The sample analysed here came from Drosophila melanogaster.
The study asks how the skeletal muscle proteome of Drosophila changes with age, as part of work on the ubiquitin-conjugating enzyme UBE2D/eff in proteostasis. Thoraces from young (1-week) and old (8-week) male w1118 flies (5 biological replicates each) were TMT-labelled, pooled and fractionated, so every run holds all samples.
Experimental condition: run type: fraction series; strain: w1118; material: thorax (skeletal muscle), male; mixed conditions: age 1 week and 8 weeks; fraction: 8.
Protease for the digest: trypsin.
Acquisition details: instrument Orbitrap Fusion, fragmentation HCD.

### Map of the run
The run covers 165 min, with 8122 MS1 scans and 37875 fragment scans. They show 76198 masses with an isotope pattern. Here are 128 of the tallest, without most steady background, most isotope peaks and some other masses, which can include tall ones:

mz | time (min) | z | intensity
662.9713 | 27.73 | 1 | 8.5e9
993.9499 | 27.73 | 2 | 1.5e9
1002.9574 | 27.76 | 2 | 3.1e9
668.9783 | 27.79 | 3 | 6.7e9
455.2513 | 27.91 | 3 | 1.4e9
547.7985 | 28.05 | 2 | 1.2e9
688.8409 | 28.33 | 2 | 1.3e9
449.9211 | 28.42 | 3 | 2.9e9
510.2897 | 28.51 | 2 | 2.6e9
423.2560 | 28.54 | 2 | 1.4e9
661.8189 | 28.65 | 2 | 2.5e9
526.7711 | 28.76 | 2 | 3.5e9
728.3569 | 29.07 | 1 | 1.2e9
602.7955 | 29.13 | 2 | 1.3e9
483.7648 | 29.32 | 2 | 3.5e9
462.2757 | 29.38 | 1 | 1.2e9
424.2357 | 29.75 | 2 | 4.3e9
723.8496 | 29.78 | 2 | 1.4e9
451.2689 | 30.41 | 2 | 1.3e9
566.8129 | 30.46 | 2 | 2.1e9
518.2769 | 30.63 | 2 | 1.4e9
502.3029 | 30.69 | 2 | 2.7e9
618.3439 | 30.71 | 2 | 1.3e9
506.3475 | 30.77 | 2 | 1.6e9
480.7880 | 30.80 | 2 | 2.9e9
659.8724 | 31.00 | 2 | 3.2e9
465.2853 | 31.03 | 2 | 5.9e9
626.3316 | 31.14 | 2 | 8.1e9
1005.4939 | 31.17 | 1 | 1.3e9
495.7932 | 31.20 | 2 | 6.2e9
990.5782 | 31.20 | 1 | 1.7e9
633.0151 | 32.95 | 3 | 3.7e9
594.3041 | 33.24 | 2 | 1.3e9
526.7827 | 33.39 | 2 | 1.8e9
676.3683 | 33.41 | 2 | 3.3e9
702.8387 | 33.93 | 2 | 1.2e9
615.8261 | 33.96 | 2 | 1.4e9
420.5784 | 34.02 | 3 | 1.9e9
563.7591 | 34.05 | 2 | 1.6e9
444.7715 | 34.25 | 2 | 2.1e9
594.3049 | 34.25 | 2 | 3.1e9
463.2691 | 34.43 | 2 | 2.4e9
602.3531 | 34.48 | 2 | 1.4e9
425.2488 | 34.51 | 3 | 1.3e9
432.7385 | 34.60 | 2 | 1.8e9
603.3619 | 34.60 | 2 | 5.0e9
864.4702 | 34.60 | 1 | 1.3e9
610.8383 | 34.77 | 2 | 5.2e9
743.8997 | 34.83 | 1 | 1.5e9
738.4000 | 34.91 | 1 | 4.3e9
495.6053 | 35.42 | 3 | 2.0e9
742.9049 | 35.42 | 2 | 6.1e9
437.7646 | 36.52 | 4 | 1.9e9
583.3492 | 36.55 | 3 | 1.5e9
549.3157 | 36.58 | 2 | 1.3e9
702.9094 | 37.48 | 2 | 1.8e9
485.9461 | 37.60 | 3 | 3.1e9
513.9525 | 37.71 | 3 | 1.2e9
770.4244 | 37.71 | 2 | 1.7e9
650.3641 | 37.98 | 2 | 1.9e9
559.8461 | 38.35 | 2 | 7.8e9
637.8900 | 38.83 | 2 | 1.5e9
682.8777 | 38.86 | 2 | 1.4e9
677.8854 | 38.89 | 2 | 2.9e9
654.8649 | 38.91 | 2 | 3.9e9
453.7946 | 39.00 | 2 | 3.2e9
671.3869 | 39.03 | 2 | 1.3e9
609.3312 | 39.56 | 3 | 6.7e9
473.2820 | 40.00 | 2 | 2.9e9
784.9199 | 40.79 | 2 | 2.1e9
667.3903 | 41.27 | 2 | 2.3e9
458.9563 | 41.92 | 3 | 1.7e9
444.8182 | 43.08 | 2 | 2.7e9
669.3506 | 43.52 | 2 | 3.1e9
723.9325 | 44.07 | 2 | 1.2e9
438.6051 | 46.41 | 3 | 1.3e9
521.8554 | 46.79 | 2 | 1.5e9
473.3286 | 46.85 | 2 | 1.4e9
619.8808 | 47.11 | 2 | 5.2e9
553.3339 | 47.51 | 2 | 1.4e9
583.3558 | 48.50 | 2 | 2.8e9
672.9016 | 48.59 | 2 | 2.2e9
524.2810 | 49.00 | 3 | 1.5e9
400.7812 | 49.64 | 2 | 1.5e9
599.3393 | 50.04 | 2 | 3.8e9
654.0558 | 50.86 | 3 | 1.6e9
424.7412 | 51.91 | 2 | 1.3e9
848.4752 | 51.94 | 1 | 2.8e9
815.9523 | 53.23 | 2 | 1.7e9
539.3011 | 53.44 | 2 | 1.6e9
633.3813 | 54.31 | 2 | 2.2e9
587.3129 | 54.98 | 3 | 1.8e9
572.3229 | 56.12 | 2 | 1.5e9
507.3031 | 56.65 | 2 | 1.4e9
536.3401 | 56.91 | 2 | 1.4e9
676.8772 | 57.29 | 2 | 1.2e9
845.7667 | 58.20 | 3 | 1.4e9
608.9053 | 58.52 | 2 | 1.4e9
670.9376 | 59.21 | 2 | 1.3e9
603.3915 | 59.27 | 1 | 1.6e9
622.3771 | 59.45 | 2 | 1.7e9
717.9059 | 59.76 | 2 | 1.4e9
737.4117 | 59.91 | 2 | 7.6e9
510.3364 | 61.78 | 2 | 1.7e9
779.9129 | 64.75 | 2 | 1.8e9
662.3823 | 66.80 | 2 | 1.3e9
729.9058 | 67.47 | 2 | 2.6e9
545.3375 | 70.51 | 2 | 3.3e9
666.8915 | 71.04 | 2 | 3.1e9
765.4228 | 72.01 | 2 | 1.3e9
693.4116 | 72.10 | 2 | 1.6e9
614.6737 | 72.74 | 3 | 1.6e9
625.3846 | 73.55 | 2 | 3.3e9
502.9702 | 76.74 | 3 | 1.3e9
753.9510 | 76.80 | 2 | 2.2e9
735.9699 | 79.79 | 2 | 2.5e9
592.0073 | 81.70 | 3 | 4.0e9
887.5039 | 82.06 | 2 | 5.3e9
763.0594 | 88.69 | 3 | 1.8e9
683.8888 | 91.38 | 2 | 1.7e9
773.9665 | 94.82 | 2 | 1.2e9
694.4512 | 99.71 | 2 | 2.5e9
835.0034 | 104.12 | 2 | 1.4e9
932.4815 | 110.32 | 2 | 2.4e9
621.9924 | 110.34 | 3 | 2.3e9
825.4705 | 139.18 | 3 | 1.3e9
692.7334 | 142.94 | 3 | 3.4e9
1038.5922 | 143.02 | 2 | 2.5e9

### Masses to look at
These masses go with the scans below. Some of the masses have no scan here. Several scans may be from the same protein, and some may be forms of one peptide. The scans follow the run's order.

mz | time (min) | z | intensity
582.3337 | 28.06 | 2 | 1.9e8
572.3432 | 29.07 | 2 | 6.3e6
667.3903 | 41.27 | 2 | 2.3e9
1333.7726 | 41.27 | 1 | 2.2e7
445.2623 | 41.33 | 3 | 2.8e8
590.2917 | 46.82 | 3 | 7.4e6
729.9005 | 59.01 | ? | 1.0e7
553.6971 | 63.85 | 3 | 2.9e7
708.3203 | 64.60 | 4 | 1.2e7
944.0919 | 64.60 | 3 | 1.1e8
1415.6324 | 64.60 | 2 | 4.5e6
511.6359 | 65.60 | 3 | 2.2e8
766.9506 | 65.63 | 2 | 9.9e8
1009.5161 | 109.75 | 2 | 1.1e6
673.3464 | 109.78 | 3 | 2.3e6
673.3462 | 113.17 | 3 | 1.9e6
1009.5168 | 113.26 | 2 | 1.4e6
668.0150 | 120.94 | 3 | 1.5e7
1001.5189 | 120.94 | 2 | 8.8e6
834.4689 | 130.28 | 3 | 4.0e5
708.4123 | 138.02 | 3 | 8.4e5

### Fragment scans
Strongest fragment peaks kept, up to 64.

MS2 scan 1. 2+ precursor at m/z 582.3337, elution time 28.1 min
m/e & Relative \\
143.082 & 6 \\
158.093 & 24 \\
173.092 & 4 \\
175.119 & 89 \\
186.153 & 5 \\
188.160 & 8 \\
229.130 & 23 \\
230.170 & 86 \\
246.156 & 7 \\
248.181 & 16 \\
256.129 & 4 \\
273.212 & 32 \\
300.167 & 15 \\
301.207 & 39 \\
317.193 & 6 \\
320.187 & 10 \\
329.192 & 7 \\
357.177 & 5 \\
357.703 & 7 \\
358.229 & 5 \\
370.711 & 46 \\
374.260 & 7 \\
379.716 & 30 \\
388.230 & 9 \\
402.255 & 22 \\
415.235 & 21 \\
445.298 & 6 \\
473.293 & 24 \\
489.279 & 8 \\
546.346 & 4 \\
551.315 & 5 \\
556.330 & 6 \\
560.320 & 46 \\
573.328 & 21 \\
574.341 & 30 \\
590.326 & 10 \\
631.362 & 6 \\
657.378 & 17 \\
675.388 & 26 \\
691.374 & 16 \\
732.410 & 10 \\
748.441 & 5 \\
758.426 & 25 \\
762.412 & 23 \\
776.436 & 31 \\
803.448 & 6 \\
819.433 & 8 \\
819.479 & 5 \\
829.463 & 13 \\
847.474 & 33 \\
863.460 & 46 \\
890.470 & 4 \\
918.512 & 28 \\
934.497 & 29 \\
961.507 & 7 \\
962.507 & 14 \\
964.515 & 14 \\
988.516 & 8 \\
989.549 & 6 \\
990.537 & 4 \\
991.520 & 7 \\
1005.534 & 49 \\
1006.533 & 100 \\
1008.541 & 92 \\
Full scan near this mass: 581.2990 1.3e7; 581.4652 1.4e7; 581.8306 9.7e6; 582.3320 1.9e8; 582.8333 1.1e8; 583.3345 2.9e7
Peak assignments: [(175.12, "y1 +R"), (246.16, "y2 +A"), (317.19, "y3 +A"), (388.23, "y4 +A"), (489.28, "y5 +T"), (590.33, "y6 +T"), (691.37, "y7 +T"), (762.41, "y8 +A"), (863.46, "y9 +T"), (301.21, "b1 +[+229.1629]-A"), (402.26, "b2 +T"), (473.29, "b3 +A"), (574.34, "b4 +T"), (675.39, "b5 +T"), (776.44, "b6 +T"), (847.47, "b7 +A"), (918.51, "b8 +A"), (989.55, "b9 +A"), (158.09, "y1-NH3"), (229.13, "y2-NH3"), (300.17, "y3-NH3"), (556.33, "b4-H2O"), (657.38, "b5-H2O"), (758.43, "b6-H2O"), (829.46, "b7-H2O"), (273.21, "a1"), (374.26, "a2"), (445.30, "a3"), (546.35, "a4"), (748.44, "a6"), (819.48, "a7"), (573.33, "parent-H2O 2+"), (143.08, "internal AA"), (173.09, "internal TA"), (230.17, "tag ion")]
Peptide: [+229.1629]-ATATTTAAAR (confidence 99%)

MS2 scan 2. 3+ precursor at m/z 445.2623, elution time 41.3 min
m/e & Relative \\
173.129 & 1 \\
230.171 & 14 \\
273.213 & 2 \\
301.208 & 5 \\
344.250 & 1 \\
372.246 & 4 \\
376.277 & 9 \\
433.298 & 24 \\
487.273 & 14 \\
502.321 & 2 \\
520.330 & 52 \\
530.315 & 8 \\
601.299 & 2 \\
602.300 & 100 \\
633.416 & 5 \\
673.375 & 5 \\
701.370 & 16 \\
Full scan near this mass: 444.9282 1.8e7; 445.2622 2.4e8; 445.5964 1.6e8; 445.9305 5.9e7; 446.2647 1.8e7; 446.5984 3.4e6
Peak assignments: [(376.28, "y1 +K[+229.1629]"), (433.30, "y2 +G"), (520.33, "y3 +S"), (633.42, "y4 +I"), (301.21, "b1 +[+229.1629]-A"), (372.25, "b2 +A"), (487.27, "b3 +D"), (602.30, "b4 +D"), (701.37, "b5 +V"), (502.32, "y3-H2O"), (273.21, "a1"), (344.25, "a2"), (673.38, "a5"), (230.17, "tag ion")]
Peptide: [+229.1629]-AADDVISGK[+229.1629] (confidence 99%)

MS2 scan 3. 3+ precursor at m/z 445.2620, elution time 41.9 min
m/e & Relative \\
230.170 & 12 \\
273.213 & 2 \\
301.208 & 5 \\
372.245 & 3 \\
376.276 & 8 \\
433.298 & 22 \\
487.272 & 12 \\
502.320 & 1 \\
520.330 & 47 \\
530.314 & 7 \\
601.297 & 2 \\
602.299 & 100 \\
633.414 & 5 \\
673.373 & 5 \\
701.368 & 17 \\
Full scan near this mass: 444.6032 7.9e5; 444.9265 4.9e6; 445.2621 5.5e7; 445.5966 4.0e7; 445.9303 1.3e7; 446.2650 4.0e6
The same precursor as scan 2. The peaks in common include that scan's b2, b3, b4, b5, y1, y2, y3 and y4.
Peak assignments: [(376.28, "y1 +K[+229.1629]"), (433.30, "y2 +G"), (520.33, "y3 +S"), (633.41, "y4 +I"), (301.21, "b1 +[+229.1629]-A"), (372.25, "b2 +A"), (487.27, "b3 +D"), (602.30, "b4 +D"), (701.37, "b5 +V"), (502.32, "y3-H2O"), (273.21, "a1"), (673.37, "a5"), (230.17, "tag ion")]
Peptide: [+229.1629]-AADDVISGK[+229.1629] (confidence 99%)

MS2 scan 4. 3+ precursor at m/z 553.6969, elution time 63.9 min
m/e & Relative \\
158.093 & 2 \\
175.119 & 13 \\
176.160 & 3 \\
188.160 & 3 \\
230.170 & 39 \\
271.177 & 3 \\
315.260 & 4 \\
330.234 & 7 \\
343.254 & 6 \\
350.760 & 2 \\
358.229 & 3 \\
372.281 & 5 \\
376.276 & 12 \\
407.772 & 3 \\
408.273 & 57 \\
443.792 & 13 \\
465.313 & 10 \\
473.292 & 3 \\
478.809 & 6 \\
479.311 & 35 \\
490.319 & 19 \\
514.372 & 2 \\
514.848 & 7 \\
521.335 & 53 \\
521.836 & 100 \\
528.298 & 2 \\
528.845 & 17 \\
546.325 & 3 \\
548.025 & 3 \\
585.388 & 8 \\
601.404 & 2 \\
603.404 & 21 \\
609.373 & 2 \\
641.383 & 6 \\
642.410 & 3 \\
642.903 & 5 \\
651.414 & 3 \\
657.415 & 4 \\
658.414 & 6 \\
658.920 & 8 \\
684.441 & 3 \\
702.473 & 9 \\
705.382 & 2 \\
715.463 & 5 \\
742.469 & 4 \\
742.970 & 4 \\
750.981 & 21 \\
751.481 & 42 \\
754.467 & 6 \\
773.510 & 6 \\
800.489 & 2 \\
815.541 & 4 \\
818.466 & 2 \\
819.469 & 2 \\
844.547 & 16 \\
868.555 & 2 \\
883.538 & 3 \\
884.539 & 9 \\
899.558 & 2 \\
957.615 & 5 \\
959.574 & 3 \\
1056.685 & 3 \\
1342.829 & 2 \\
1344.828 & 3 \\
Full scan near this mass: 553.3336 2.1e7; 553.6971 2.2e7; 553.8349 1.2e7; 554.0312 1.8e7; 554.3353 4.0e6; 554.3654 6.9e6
Peak assignments: [(376.28, "y1 +K[+229.1629]"), (490.32, "y2 +N"), (603.40, "y3 +L"), (702.47, "y4 +V"), (773.51, "y5 +A"), (844.55, "y6 +A"), (959.57, "y7 +D"), (658.92, "y8 2+ +K[+229.1629]"), (343.25, "b1 +[+229.1629]-I"), (350.76, "b2 2+ +K[+229.1629]"), (815.54, "b3 +D"), (408.27, "b3 2+"), (443.79, "b4 2+ +A"), (957.62, "b5 +A"), (479.31, "b5 2+"), (1056.69, "b6 +V"), (528.85, "b6 2+"), (585.39, "b7 2+ +L"), (642.41, "b8 2+ +N"), (473.29, "y2-NH3"), (315.26, "a1"), (548.03, "parent-NH3 3+"), (230.17, "tag ion")]
Peptide: [+229.1629]-IK[+229.1629]DAAVLNK[+229.1629] (confidence 99%)
Probably co-isolated: [+229.1629]-QM[+15.9949]SLLLR (2+), giving y1 175.12, y4 514.37, y5 601.40, b4 705.38, b5 818.47

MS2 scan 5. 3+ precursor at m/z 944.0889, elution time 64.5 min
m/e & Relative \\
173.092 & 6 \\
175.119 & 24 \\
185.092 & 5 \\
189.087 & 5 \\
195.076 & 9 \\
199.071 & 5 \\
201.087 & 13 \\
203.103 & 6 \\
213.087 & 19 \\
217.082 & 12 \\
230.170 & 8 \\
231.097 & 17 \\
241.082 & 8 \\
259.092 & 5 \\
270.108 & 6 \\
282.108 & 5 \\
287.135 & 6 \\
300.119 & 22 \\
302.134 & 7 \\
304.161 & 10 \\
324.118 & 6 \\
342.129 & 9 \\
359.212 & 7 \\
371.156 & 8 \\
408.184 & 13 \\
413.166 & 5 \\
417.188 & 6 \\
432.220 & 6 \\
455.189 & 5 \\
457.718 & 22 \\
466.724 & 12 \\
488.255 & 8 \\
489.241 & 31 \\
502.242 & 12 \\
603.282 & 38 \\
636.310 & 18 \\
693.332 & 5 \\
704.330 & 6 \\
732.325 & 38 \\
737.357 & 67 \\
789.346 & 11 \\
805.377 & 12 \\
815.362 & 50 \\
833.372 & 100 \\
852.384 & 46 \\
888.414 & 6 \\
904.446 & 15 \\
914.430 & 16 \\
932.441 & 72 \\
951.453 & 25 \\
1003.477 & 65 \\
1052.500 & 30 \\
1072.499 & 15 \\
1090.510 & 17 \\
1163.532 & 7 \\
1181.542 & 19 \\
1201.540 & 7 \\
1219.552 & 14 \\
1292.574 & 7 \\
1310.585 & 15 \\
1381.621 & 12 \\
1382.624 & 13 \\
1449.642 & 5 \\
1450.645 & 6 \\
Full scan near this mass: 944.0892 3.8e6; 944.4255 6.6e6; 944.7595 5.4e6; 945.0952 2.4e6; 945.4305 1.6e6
Peak assignments: [(175.12, "y1 +R"), (304.16, "y2 +E"), (432.22, "y3 +Q"), (489.24, "y4 +G"), (636.31, "y5 +F"), (737.36, "y6 +T"), (852.38, "y7 +D"), (951.45, "y8 +V"), (1052.50, "y9 +T"), (1181.54, "y10 +E"), (1310.59, "y11 +E"), (1381.62, "y12 +A"), (359.21, "b1 +[+229.1629]-E"), (488.26, "b2 +E"), (603.28, "b3 +D"), (732.33, "b4 +E"), (833.37, "b5 +T"), (932.44, "b6 +V"), (1003.48, "b7 +A"), (1090.51, "b8 +S"), (1219.55, "b9 +E"), (1449.64, "b11 +TE"), (287.14, "y2-NH3"), (1163.53, "y10-H2O"), (1292.57, "y11-H2O"), (815.36, "b5-H2O"), (914.43, "b6-H2O"), (1072.50, "b8-H2O"), (1201.54, "b9-H2O"), (704.33, "a4"), (805.38, "a5"), (904.45, "a6"), (173.09, "internal EA-CO"), (189.09, "internal SE-CO"), (199.07, "internal SE-H2O"), (201.09, "internal EA"), (203.10, "internal ET-CO"), (213.09, "internal ET-H2O"), (217.08, "internal SE"), (231.10, "internal ET"), (241.08, "internal EE-H2O"), (259.09, "internal EE"), (302.13, "internal TEA"), (230.17, "tag ion"), (1382.62, "y12 13C"), (1450.65, "b11 13C")]
Peptide: [+229.1629]-EEDETVASETEAEETVDTFGQER (confidence 99%)

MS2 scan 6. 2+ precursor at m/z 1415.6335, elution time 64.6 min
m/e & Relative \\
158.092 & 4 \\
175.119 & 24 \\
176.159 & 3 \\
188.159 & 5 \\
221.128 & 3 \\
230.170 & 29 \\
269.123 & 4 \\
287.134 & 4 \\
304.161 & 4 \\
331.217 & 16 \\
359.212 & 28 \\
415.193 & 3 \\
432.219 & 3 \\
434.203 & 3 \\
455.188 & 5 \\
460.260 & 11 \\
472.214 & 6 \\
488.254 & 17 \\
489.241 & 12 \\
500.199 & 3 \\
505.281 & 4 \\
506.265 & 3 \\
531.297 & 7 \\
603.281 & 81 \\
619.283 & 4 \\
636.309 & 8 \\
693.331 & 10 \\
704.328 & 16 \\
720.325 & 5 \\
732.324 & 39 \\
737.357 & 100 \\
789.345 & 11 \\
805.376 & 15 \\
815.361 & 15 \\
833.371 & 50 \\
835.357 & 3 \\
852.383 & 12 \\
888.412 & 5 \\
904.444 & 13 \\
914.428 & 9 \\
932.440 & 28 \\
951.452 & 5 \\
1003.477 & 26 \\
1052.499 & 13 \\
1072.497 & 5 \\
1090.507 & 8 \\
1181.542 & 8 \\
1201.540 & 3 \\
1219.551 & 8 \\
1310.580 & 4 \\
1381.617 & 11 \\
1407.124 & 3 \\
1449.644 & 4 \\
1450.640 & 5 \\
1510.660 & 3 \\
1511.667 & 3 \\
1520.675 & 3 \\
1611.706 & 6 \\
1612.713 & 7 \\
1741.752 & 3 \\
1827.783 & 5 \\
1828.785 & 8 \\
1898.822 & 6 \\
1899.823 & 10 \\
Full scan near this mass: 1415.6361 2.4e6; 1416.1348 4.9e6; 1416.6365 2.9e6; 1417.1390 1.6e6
The same neutral mass as scan 5, at another charge and at about the same time. The peaks in common include scan 5's y5, y6, y7, y8, y9, y10, y11 and y12.
Peak assignments: [(175.12, "y1 +R"), (304.16, "y2 +E"), (432.22, "y3 +Q"), (489.24, "y4 +G"), (636.31, "y5 +F"), (737.36, "y6 +T"), (852.38, "y7 +D"), (951.45, "y8 +V"), (1052.50, "y9 +T"), (1181.54, "y10 +E"), (1310.58, "y11 +E"), (1381.62, "y12 +A"), (1510.66, "y13 +E"), (1611.71, "y14 +T"), (1827.78, "y16 +SE"), (1898.82, "y17 +A"), (359.21, "b1 +[+229.1629]-E"), (488.25, "b2 +E"), (603.28, "b3 +D"), (732.32, "b4 +E"), (833.37, "b5 +T"), (932.44, "b6 +V"), (1003.48, "b7 +A"), (1090.51, "b8 +S"), (1219.55, "b9 +E"), (1449.64, "b11 +TE"), (1520.68, "b12 +A"), (158.09, "y1-NH3"), (287.13, "y2-NH3"), (415.19, "y3-NH3"), (472.21, "y4-NH3"), (619.28, "y5-NH3"), (720.33, "y6-NH3"), (835.36, "y7-NH3"), (815.36, "b5-H2O"), (914.43, "b6-H2O"), (1072.50, "b8-H2O"), (1201.54, "b9-H2O"), (331.22, "a1"), (460.26, "a2"), (704.33, "a4"), (805.38, "a5"), (904.44, "a6"), (1407.12, "parent-NH3 2+"), (434.20, "internal TFGQ"), (230.17, "tag ion"), (1450.64, "b11 13C"), (1511.67, "y13 13C"), (1612.71, "y14 13C"), (1828.79, "y16 13C"), (1899.82, "y17 13C")]
Peptide: [+229.1629]-EEDETVASETEAEETVDTFGQER (confidence 99%)

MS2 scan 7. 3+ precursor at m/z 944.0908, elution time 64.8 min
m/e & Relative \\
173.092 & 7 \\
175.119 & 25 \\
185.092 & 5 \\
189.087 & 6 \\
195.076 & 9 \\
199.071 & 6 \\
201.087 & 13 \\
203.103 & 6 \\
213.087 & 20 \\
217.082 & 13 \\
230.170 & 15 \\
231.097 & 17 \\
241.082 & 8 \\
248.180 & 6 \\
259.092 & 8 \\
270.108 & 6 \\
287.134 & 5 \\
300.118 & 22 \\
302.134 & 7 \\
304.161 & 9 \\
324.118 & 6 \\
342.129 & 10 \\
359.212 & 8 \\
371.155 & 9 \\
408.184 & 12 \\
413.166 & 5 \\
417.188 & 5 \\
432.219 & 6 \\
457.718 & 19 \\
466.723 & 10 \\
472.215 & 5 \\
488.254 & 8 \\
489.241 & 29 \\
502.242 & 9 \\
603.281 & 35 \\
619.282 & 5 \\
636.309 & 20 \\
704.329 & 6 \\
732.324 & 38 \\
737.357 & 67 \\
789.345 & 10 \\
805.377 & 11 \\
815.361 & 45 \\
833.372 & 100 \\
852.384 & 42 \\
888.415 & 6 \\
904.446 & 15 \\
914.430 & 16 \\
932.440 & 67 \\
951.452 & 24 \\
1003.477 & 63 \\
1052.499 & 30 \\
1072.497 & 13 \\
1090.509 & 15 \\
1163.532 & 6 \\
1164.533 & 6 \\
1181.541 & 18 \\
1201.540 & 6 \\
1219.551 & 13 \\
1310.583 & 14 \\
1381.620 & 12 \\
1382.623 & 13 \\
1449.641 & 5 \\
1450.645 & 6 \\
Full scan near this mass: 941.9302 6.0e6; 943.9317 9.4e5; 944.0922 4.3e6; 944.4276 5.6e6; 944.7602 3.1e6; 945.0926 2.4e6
Same neutral mass as scan 6, at another charge and at about the same time. Shared peaks include that scan's y5, y6, y7, y8, y9, y10, y11 and y12.
Peak assignments: [(175.12, "y1 +R"), (304.16, "y2 +E"), (432.22, "y3 +Q"), (489.24, "y4 +G"), (636.31, "y5 +F"), (737.36, "y6 +T"), (852.38, "y7 +D"), (951.45, "y8 +V"), (1052.50, "y9 +T"), (1181.54, "y10 +E"), (1310.58, "y11 +E"), (1381.62, "y12 +A"), (359.21, "b1 +[+229.1629]-E"), (488.25, "b2 +E"), (603.28, "b3 +D"), (732.32, "b4 +E"), (833.37, "b5 +T"), (932.44, "b6 +V"), (1003.48, "b7 +A"), (1090.51, "b8 +S"), (1219.55, "b9 +E"), (1449.64, "b11 +TE"), (287.13, "y2-NH3"), (472.22, "y4-NH3"), (619.28, "y5-NH3"), (1163.53, "y10-H2O"), (815.36, "b5-H2O"), (914.43, "b6-H2O"), (1072.50, "b8-H2O"), (1201.54, "b9-H2O"), (704.33, "a4"), (805.38, "a5"), (904.45, "a6"), (173.09, "internal EA-CO"), (189.09, "internal SE-CO"), (199.07, "internal SE-H2O"), (201.09, "internal EA"), (203.10, "internal ET-CO"), (213.09, "internal ET-H2O"), (217.08, "internal SE"), (231.10, "internal ET"), (241.08, "internal EE-H2O"), (259.09, "internal EE"), (302.13, "internal TEA"), (230.17, "tag ion"), (1164.53, "y10-H2O 13C"), (1382.62, "y12 13C"), (1450.65, "b11 13C")]
Peptide: [+229.1629]-EEDETVASETEAEETVDTFGQER (confidence 99%)

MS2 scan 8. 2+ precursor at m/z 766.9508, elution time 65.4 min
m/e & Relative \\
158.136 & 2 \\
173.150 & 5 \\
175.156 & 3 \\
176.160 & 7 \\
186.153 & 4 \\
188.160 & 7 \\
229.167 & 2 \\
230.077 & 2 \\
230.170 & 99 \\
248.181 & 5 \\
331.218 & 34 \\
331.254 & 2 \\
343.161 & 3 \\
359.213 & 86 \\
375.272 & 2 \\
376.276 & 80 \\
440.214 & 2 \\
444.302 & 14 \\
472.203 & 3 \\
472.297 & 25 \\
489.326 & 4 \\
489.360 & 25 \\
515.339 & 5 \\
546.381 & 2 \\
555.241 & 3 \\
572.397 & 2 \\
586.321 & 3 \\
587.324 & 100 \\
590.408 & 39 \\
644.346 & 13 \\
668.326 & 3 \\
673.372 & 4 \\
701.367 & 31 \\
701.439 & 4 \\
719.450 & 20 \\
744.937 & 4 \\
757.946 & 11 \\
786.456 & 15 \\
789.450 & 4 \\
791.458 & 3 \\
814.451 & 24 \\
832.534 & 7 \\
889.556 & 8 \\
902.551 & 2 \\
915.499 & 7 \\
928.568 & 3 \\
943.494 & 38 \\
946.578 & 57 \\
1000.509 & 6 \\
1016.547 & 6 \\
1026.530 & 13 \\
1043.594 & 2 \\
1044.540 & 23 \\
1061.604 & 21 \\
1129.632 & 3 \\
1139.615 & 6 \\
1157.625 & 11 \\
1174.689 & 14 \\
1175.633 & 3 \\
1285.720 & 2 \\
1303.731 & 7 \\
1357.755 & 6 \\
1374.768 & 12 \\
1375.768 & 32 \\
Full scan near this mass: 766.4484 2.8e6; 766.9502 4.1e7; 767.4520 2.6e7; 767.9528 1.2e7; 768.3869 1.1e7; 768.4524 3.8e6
Peak assignments: [(376.28, "y1 +K[+229.1629]"), (489.36, "y2 +I"), (590.41, "y3 +T"), (719.45, "y4 +E"), (832.53, "y5 +L"), (889.56, "y6 +G"), (946.58, "y7 +G"), (1061.60, "y8 +D"), (1174.69, "y9 +I"), (359.21, "b1 +[+229.1629]-E"), (472.30, "b2 +I"), (587.32, "b3 +D"), (644.35, "b4 +G"), (701.37, "b5 +G"), (814.45, "b6 +L"), (943.49, "b7 +E"), (1044.54, "b8 +T"), (1157.63, "b9 +I"), (572.40, "y3-H2O"), (701.44, "y4-H2O"), (928.57, "y7-H2O"), (1043.59, "y8-H2O"), (1026.53, "b8-H2O"), (1139.62, "b9-H2O"), (331.22, "a1"), (444.30, "a2"), (673.37, "a5"), (786.46, "a6"), (915.50, "a7"), (1016.55, "a8"), (1129.63, "a9"), (757.95, "parent-H2O 2+"), (230.08, "internal DGG"), (343.16, "internal IDGG"), (230.17, "tag ion")]
Peptide: [+229.1629]-EIDGGLETIK[+229.1629] (confidence 99%)

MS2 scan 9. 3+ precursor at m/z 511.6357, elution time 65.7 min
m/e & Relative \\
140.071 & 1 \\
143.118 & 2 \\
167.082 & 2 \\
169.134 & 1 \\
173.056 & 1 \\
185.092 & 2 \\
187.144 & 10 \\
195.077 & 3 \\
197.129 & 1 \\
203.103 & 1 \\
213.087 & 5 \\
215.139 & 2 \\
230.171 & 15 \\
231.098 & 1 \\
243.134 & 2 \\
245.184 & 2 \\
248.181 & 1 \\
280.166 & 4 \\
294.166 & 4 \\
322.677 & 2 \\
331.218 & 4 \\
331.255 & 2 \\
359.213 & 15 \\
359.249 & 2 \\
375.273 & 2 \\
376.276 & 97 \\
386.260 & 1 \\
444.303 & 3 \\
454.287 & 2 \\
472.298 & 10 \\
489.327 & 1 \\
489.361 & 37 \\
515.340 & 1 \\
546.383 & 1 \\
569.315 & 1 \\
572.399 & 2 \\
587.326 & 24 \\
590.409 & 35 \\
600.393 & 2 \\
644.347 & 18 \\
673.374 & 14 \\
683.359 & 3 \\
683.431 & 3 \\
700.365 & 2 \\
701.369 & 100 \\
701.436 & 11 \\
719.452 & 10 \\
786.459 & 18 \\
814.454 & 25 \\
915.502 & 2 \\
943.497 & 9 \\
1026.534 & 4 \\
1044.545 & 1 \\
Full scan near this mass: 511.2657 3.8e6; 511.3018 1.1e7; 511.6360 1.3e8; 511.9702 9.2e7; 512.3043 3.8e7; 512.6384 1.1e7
The same neutral mass as scan 8, at another charge and at about the same time. Recurring here: that scan's b5, b6, b7, b8, y1, y2, y3 and y4.
Peak assignments: [(376.28, "y1 +K[+229.1629]"), (489.36, "y2 +I"), (245.18, "y2 2+"), (590.41, "y3 +T"), (719.45, "y4 +E"), (359.21, "b1 +[+229.1629]-E"), (472.30, "b2 +I"), (587.33, "b3 +D"), (644.35, "b4 +G"), (701.37, "b5 +G"), (814.45, "b6 +L"), (943.50, "b7 +E"), (1044.55, "b8 +T"), (359.25, "y1-NH3"), (572.40, "y3-H2O"), (701.44, "y4-H2O"), (454.29, "b2-H2O"), (569.32, "b3-H2O"), (683.36, "b5-H2O"), (1026.53, "b8-H2O"), (331.22, "a1"), (444.30, "a2"), (673.37, "a5"), (786.46, "a6"), (915.50, "a7"), (173.06, "internal DG"), (187.14, "internal TI-CO"), (197.13, "internal TI-H2O"), (203.10, "internal ET-CO"), (213.09, "internal ET-H2O"), (215.14, "internal TI"), (231.10, "internal ET"), (243.13, "internal LE"), (230.17, "tag ion")]
Peptide: [+229.1629]-EIDGGLETIK[+229.1629] (confidence 99%)

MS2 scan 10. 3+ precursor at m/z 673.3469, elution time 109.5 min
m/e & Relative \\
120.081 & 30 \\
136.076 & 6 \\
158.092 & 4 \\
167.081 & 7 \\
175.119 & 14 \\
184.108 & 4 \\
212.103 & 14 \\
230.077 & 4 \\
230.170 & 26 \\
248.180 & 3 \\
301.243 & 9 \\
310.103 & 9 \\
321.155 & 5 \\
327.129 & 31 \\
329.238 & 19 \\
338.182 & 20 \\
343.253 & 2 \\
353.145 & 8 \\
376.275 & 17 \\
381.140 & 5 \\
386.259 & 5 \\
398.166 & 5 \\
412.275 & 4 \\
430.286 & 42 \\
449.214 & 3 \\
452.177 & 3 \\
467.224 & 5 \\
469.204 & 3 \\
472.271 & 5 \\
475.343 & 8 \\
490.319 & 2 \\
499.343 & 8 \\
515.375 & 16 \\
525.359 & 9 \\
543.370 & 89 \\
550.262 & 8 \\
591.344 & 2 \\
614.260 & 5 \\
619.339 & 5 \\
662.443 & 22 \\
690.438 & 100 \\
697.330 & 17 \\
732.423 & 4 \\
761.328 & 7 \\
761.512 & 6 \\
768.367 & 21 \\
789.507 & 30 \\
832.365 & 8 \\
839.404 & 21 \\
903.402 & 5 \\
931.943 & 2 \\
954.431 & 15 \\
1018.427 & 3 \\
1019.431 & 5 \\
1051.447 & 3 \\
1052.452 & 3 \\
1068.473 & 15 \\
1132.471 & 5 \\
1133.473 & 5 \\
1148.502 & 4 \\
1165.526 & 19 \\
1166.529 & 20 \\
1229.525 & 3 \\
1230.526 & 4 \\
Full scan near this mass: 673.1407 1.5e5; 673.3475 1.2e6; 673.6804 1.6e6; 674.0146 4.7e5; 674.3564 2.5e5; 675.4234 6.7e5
Peak assignments: [(175.12, "y1 +R"), (338.18, "y2 +Y"), (467.22, "y3 +E"), (614.26, "y4 +M[+15.9949]"), (761.33, "y5 +F"), (832.37, "y6 +A"), (903.40, "y7 +A"), (1018.43, "y8 +D"), (1132.47, "y9 +N"), (1229.53, "y10 +P"), (329.24, "b1 +[+229.1629]-V"), (430.29, "b2 +T"), (543.37, "b3 +L"), (690.44, "b4 +F"), (789.51, "b5 +V"), (158.09, "y1-NH3"), (321.16, "y2-NH3"), (449.21, "y3-H2O"), (550.26, "y4-CH4SO"), (697.33, "y5-CH4SO"), (768.37, "y6-CH4SO"), (839.40, "y7-CH4SO"), (954.43, "y8-CH4SO"), (1068.47, "y9-CH4SO"), (1165.53, "y10-CH4SO"), (412.28, "b2-H2O"), (525.36, "b3-H2O"), (301.24, "a1"), (515.38, "a3"), (662.44, "a4"), (761.51, "a5"), (184.11, "internal PN-CO"), (212.10, "internal PN"), (230.08, "internal ND"), (327.13, "internal PND"), (398.17, "internal PNDA"), (469.20, "internal PNDAA"), (120.08, "F immonium"), (136.08, "Y immonium"), (230.17, "tag ion"), (1133.47, "y9 13C"), (1166.53, "y10-CH4SO 13C"), (1230.53, "y10 13C")]
Peptide: [+229.1629]-VTLFVPNDAAFM[+15.9949]EYR (confidence 99%)

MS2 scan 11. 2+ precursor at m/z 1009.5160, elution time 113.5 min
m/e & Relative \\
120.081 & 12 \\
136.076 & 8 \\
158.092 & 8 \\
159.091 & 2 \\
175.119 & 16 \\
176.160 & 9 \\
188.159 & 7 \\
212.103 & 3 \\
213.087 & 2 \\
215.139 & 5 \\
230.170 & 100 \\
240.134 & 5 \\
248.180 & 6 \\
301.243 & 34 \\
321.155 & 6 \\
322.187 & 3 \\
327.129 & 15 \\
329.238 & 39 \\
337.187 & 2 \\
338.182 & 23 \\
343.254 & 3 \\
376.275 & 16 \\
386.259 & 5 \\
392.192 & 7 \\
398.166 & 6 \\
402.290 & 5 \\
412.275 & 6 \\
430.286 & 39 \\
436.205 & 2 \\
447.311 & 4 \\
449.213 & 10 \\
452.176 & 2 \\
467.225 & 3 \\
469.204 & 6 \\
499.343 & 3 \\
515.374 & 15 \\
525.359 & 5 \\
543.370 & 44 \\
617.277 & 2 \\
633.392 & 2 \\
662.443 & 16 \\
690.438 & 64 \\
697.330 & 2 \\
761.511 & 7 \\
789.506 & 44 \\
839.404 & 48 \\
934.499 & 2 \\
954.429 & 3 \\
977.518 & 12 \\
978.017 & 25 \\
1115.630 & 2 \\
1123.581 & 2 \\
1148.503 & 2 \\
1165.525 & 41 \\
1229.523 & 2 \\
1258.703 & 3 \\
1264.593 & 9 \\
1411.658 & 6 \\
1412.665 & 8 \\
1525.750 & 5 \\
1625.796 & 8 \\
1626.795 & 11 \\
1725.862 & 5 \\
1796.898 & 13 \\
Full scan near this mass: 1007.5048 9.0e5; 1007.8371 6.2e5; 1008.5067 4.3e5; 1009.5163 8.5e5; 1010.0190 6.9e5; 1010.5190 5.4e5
Same neutral mass as scan 10, in a different charge state, but 4 min later. The peaks in common include scan 10's b2, b3, b4, b5, y1, y2, y3 and y10.
Peak assignments: [(175.12, "y1 +R"), (338.18, "y2 +Y"), (467.23, "y3 +E"), (1229.52, "y10"), (329.24, "b1 +[+229.1629]-V"), (430.29, "b2 +T"), (543.37, "b3 +L"), (690.44, "b4 +F"), (789.51, "b5 +V"), (1115.63, "b8 +PND"), (158.09, "y1-NH3"), (321.16, "y2-NH3"), (449.21, "y3-H2O"), (697.33, "y5-CH4SO"), (839.40, "y7-CH4SO"), (954.43, "y8-CH4SO"), (1165.53, "y10-CH4SO"), (1264.59, "y11-CH4SO"), (1411.66, "y12-CH4SO"), (1625.80, "y14-CH4SO"), (412.28, "b2-H2O"), (525.36, "b3-H2O"), (301.24, "a1"), (402.29, "a2"), (515.37, "a3"), (662.44, "a4"), (761.51, "a5"), (977.52, "parent-CH4SO 2+"), (212.10, "internal PN"), (215.14, "internal TL"), (327.13, "internal PND"), (398.17, "internal PNDA"), (469.20, "internal PNDAA"), (120.08, "F immonium"), (136.08, "Y immonium"), (230.17, "tag ion"), (978.02, "parent-CH4SO 2+ 13C"), (1412.67, "y12-CH4SO 13C"), (1626.80, "y14-CH4SO 13C")]
Peptide: [+229.1629]-VTLFVPNDAAFM[+15.9949]EYR (confidence 99%)

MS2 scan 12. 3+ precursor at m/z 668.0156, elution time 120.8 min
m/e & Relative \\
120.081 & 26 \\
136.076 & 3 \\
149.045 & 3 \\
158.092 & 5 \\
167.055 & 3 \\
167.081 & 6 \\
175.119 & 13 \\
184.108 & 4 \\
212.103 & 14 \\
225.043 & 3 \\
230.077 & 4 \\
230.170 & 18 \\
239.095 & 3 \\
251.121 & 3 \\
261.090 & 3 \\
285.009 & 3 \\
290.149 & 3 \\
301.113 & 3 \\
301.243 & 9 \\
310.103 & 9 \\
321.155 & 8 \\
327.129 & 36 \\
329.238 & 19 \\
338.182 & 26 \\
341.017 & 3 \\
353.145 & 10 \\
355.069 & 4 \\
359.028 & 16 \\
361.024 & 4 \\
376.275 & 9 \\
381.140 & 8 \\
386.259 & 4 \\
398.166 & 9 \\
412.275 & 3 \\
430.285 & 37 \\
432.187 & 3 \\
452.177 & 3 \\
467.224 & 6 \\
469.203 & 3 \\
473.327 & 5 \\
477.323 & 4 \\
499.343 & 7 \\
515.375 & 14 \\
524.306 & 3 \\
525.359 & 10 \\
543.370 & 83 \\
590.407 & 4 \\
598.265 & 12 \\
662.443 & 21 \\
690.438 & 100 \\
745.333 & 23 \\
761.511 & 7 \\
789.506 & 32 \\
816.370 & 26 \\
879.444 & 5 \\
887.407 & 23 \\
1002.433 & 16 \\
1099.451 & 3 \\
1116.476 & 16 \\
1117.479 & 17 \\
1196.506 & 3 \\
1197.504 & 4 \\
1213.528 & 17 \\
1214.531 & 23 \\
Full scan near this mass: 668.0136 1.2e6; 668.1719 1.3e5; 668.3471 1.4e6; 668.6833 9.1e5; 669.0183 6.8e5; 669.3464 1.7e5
Relative to scan 11, the neutral mass is about 15.99 Da lighter. Recurring here: scan 11's b1, b2, b3, b4, b5, y1, y2 and y3. Shifted by that mass: scan 11's y10 to 1213.53.
Peak assignments: [(175.12, "y1 +R"), (338.18, "y2 +Y"), (467.22, "y3 +E"), (598.27, "y4 +M"), (745.33, "y5 +F"), (816.37, "y6 +A"), (887.41, "y7 +A"), (1002.43, "y8 +D"), (1116.48, "y9 +N"), (1213.53, "y10 +P"), (329.24, "b1 +[+229.1629]-V"), (430.29, "b2 +T"), (543.37, "b3 +L"), (690.44, "b4 +F"), (789.51, "b5 +V"), (158.09, "y1-NH3"), (321.16, "y2-NH3"), (1099.45, "y9-NH3"), (1196.51, "y10-NH3"), (412.28, "b2-H2O"), (525.36, "b3-H2O"), (301.24, "a1"), (515.38, "a3"), (662.44, "a4"), (761.51, "a5"), (184.11, "internal PN-CO"), (212.10, "internal PN"), (230.08, "internal ND"), (261.09, "internal ME"), (290.15, "internal AAF"), (301.11, "internal NDA"), (327.13, "internal PND"), (398.17, "internal PNDA"), (469.20, "internal PNDAA"), (120.08, "F immonium"), (136.08, "Y immonium"), (230.17, "tag ion"), (1117.48, "y9 13C"), (1197.50, "y10-NH3 13C"), (1214.53, "y10 13C")]
Peptide: [+229.1629]-VTLFVPNDAAFMEYR (confidence 99%)

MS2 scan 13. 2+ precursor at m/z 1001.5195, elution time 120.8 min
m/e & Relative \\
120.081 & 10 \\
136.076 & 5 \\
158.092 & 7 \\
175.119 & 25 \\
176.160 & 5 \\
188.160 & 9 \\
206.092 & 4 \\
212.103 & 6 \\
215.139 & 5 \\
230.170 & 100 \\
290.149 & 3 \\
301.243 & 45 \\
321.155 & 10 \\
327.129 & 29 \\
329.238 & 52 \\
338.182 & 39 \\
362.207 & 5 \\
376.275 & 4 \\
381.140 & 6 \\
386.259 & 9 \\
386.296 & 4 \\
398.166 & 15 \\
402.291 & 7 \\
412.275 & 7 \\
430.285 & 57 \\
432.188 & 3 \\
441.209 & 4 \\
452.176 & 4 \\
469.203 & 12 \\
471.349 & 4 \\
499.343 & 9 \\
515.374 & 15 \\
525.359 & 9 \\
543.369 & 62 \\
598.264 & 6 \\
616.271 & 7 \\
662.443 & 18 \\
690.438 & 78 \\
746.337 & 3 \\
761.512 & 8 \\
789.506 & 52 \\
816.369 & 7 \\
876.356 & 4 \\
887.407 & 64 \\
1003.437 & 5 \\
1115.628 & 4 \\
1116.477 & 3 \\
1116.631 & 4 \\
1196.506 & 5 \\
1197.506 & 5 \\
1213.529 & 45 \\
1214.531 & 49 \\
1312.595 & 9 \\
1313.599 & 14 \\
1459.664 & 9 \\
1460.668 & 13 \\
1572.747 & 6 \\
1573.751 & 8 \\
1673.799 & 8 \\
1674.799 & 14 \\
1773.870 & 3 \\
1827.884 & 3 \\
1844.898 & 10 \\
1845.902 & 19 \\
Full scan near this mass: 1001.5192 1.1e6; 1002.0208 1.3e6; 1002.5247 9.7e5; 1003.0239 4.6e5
Same neutral mass as scan 12, in a different charge state and at about the same time. Recurring here: that scan's b5, y1, y2, y4, y6, y7, y9 and y10.
Peak assignments: [(175.12, "y1 +R"), (338.18, "y2 +Y"), (598.26, "y4 +ME"), (816.37, "y6 +AF"), (887.41, "y7 +A"), (1116.48, "y9 +ND"), (1213.53, "y10 +P"), (1312.60, "y11 +V"), (1459.66, "y12 +F"), (1572.75, "y13 +L"), (1673.80, "y14 +T"), (329.24, "b1 +[+229.1629]-V"), (430.29, "b2 +T"), (543.37, "b3 +L"), (690.44, "b4 +F"), (789.51, "b5 +V"), (1115.63, "b8 +PND"), (158.09, "y1-NH3"), (321.16, "y2-NH3"), (1196.51, "y10-NH3"), (412.28, "b2-H2O"), (525.36, "b3-H2O"), (301.24, "a1"), (402.29, "a2"), (515.37, "a3"), (662.44, "a4"), (761.51, "a5"), (212.10, "internal PN"), (215.14, "internal TL"), (290.15, "internal AAF"), (327.13, "internal PND"), (362.21, "internal TLF"), (398.17, "internal PNDA"), (469.20, "internal PNDAA"), (616.27, "internal PNDAAF"), (120.08, "F immonium"), (136.08, "Y immonium"), (230.17, "tag ion"), (1116.63, "b8 13C"), (1197.51, "y10-NH3 13C"), (1214.53, "y10 13C"), (1460.67, "y12 13C"), (1573.75, "y13 13C"), (1674.80, "y14 13C")]
Peptide: [+229.1629]-VTLFVPNDAAFMEYR (confidence 99%)

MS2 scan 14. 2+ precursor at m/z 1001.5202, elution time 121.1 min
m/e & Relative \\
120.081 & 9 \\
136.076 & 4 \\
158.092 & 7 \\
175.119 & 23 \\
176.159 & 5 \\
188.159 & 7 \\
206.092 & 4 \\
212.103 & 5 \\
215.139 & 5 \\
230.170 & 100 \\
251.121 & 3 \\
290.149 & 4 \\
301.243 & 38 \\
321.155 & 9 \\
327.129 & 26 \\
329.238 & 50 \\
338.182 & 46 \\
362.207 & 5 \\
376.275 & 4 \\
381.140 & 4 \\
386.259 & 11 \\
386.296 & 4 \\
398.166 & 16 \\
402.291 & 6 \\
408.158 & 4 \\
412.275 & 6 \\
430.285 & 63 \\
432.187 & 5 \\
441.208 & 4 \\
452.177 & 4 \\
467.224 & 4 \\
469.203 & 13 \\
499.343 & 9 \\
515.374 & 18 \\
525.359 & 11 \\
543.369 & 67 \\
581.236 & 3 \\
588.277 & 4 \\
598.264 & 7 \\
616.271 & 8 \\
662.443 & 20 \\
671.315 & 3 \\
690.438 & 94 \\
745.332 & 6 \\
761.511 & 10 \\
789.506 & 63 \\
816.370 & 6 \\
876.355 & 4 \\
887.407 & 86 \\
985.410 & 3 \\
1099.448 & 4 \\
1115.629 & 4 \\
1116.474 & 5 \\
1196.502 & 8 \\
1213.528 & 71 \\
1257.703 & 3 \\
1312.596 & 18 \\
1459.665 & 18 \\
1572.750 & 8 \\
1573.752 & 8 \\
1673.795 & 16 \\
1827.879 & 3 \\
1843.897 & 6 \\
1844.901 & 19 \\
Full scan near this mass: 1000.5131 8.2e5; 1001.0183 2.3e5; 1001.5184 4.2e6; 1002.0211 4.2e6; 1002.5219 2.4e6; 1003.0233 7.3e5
Same neutral mass as scan 12, at another charge and at about the same time. The peaks in common include scan 12's y2, y3, y4, y5, y6, y7, y9 and y10.
Peak assignments: [(175.12, "y1 +R"), (338.18, "y2 +Y"), (467.22, "y3 +E"), (598.26, "y4 +M"), (745.33, "y5 +F"), (816.37, "y6 +A"), (887.41, "y7 +A"), (1116.47, "y9 +ND"), (1213.53, "y10 +P"), (1312.60, "y11 +V"), (1459.67, "y12 +F"), (1572.75, "y13 +L"), (1673.80, "y14 +T"), (329.24, "b1 +[+229.1629]-V"), (430.29, "b2 +T"), (543.37, "b3 +L"), (690.44, "b4 +F"), (789.51, "b5 +V"), (1115.63, "b8 +PND"), (1257.70, "b10 +AA"), (158.09, "y1-NH3"), (321.16, "y2-NH3"), (581.24, "y4-NH3"), (985.41, "y8-NH3"), (1099.45, "y9-NH3"), (1196.50, "y10-NH3"), (412.28, "b2-H2O"), (525.36, "b3-H2O"), (301.24, "a1"), (402.29, "a2"), (515.37, "a3"), (662.44, "a4"), (761.51, "a5"), (212.10, "internal PN"), (215.14, "internal TL"), (290.15, "internal AAF"), (327.13, "internal PND"), (362.21, "internal TLF"), (398.17, "internal PNDA"), (408.16, "internal FME"), (469.20, "internal PNDAA"), (616.27, "internal PNDAAF"), (120.08, "F immonium"), (136.08, "Y immonium"), (230.17, "tag ion"), (1573.75, "y13 13C")]
Peptide: [+229.1629]-VTLFVPNDAAFMEYR (confidence 99%)

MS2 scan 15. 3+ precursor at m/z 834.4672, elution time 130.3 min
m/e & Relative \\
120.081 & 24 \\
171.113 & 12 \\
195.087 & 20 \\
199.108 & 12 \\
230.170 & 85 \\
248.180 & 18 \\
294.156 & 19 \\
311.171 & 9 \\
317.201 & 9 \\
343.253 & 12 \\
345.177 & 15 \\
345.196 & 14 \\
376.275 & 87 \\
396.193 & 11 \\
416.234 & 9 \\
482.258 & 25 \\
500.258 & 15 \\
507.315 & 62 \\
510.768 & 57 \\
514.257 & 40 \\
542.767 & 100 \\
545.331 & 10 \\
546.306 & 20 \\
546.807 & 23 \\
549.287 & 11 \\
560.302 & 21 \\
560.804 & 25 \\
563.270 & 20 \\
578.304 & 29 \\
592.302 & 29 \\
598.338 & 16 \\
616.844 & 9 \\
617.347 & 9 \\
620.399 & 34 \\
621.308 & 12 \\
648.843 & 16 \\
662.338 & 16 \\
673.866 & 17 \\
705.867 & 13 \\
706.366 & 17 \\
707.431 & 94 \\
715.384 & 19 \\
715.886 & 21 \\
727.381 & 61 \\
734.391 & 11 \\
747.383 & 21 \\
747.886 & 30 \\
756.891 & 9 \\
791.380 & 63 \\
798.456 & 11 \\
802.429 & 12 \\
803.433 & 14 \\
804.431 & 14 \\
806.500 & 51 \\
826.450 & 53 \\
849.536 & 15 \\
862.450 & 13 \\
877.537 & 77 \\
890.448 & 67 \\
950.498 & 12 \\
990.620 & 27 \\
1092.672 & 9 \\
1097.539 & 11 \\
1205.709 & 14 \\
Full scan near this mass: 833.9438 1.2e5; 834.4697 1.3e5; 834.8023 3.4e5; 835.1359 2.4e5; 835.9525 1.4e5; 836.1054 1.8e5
Peak assignments: [(376.28, "y1 +K[+229.1629]"), (507.32, "y2 +M"), (620.40, "y3 +L"), (707.43, "y4 +S"), (806.50, "y5 +V"), (877.54, "y6 +A"), (990.62, "y7 +I"), (1205.71, "y9 +NT"), (345.20, "b1 +[+229.1629]-D"), (416.23, "b2 +A"), (563.27, "b3 +M[+15.9949]"), (662.34, "b4 +V"), (791.38, "b5 +E"), (890.45, "b6 +V"), (514.26, "b7 2+ +H"), (542.77, "b8 2+ +G"), (592.30, "b9 2+ +V"), (648.84, "b10 2+ +L"), (705.87, "b11 2+ +N"), (598.34, "b4-CH4SO"), (727.38, "b5-CH4SO"), (826.45, "b6-CH4SO"), (747.38, "b12-H2O 2+"), (317.20, "a1"), (862.45, "a6"), (171.11, "internal AV"), (195.09, "internal HG"), (294.16, "internal VHG"), (230.17, "tag ion"), (706.37, "b11 2+ 13C"), (747.89, "b12-H2O 2+ 13C")]
Peptide: [+229.1629]-DAM[+15.9949]VEVHGVLNTIAVSLMK[+229.1629] (confidence 99%)

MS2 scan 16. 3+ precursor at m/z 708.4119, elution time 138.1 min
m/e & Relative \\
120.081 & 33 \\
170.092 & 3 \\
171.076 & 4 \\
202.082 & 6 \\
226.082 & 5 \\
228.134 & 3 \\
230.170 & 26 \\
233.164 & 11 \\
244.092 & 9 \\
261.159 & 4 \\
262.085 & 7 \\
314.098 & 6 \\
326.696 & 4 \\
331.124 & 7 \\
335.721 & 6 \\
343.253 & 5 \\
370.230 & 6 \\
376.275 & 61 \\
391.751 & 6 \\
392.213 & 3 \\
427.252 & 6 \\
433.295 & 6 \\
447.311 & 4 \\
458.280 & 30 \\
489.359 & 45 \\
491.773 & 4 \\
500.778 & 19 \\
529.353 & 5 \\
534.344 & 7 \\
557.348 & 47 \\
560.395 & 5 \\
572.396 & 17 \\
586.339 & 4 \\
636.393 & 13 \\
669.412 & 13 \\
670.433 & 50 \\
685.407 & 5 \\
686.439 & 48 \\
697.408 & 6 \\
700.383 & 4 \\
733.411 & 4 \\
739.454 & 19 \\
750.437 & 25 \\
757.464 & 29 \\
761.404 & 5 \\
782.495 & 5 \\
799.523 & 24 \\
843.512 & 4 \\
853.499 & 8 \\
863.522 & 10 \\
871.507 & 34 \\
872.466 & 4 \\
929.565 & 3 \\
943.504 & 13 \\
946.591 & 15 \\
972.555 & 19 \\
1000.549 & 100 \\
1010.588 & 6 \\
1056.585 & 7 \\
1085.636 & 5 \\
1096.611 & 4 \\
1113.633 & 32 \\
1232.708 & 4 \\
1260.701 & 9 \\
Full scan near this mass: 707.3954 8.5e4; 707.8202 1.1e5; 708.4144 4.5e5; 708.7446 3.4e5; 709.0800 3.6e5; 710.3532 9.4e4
Peak assignments: [(376.28, "y1 +K[+229.1629]"), (489.36, "y2 +L"), (636.39, "y3 +M[+15.9949]"), (750.44, "y4 +N"), (863.52, "y5 +I"), (1010.59, "y6 +F"), (343.25, "b1 +[+229.1629]-L"), (458.28, "b2 +D"), (557.35, "b3 +V"), (670.43, "b4 +L"), (757.46, "b5 +S"), (871.51, "b6 +N"), (1000.55, "b7 +E"), (1113.63, "b8 +L"), (1260.70, "b9 +F"), (572.40, "y3-CH4SO"), (686.44, "y4-CH4SO"), (733.41, "y4-NH3"), (799.52, "y5-CH4SO"), (946.59, "y6-CH4SO"), (739.45, "b5-H2O"), (853.50, "b6-H2O"), (1096.61, "b8-NH3"), (529.35, "a3"), (843.51, "a6"), (972.56, "a7"), (1085.64, "a8"), (1232.71, "a9"), (202.08, "internal SN"), (226.08, "internal NE-H2O"), (228.13, "internal IN"), (233.16, "internal LF-CO"), (244.09, "internal NE"), (261.16, "internal LF"), (262.09, "internal NM[+15.9949]"), (331.12, "internal SNE"), (120.08, "F immonium"), (230.17, "tag ion")]
Peptide: [+229.1629]-LDVLSNELFINM[+15.9949]LK[+229.1629] (confidence 99%)

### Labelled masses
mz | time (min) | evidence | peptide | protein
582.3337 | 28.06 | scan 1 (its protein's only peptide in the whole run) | [+229.1629]-ATATTTAAAR | sals (rests on one peptide)
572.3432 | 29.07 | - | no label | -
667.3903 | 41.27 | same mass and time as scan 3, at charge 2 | [+229.1629]-AADDVISGK[+229.1629] | Fum1
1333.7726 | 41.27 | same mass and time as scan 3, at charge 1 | [+229.1629]-AADDVISGK[+229.1629] | Fum1
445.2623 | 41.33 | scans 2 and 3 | [+229.1629]-AADDVISGK[+229.1629] | Fum1
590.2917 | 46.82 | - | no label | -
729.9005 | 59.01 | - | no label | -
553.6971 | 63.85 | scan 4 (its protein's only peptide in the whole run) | [+229.1629]-IK[+229.1629]DAAVLNK[+229.1629] | wupA (or a close relative) (rests on one peptide)
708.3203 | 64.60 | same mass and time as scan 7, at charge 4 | [+229.1629]-EEDETVASETEAEETVDTFGQER | mfas-RK
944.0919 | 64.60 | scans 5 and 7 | [+229.1629]-EEDETVASETEAEETVDTFGQER | mfas-RK
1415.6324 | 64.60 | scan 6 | [+229.1629]-EEDETVASETEAEETVDTFGQER | mfas-RK
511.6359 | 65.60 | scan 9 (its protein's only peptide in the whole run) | [+229.1629]-EIDGGLETIK[+229.1629] | Etfb (rests on one peptide)
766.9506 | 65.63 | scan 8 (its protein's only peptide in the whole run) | [+229.1629]-EIDGGLETIK[+229.1629] | Etfb (rests on one peptide)
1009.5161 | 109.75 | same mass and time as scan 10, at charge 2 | [+229.1629]-VTLFVPNDAAFM[+15.9949]EYR | mfas-RK
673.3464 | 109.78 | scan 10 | [+229.1629]-VTLFVPNDAAFM[+15.9949]EYR | mfas-RK
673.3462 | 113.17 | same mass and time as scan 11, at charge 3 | [+229.1629]-VTLFVPNDAAFM[+15.9949]EYR | mfas-RK
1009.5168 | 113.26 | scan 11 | [+229.1629]-VTLFVPNDAAFM[+15.9949]EYR | mfas-RK
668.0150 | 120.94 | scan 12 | [+229.1629]-VTLFVPNDAAFMEYR | mfas-RK
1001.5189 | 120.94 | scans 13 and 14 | [+229.1629]-VTLFVPNDAAFMEYR | mfas-RK
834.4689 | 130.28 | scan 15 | [+229.1629]-DAM[+15.9949]VEVHGVLNTIAVSLMK[+229.1629] | Fum1
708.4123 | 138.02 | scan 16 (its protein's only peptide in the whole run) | [+229.1629]-LDVLSNELFINM[+15.9949]LK[+229.1629] | Fbp (rests on one peptide)

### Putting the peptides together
- Scans 2, 3 and 15: 2 peptides of fumarate hydratase (Fum1, Q8SXM1). These scans cover residues 107-115 and 304-322 of its 495 residues.
- Scans 5, 6, 7, 10, 11, 12, 13 and 14: 2 peptides of AT15809p (mfas-RK, E8NH73). These scans cover residues 219-241 and 349-363 of its 916 residues.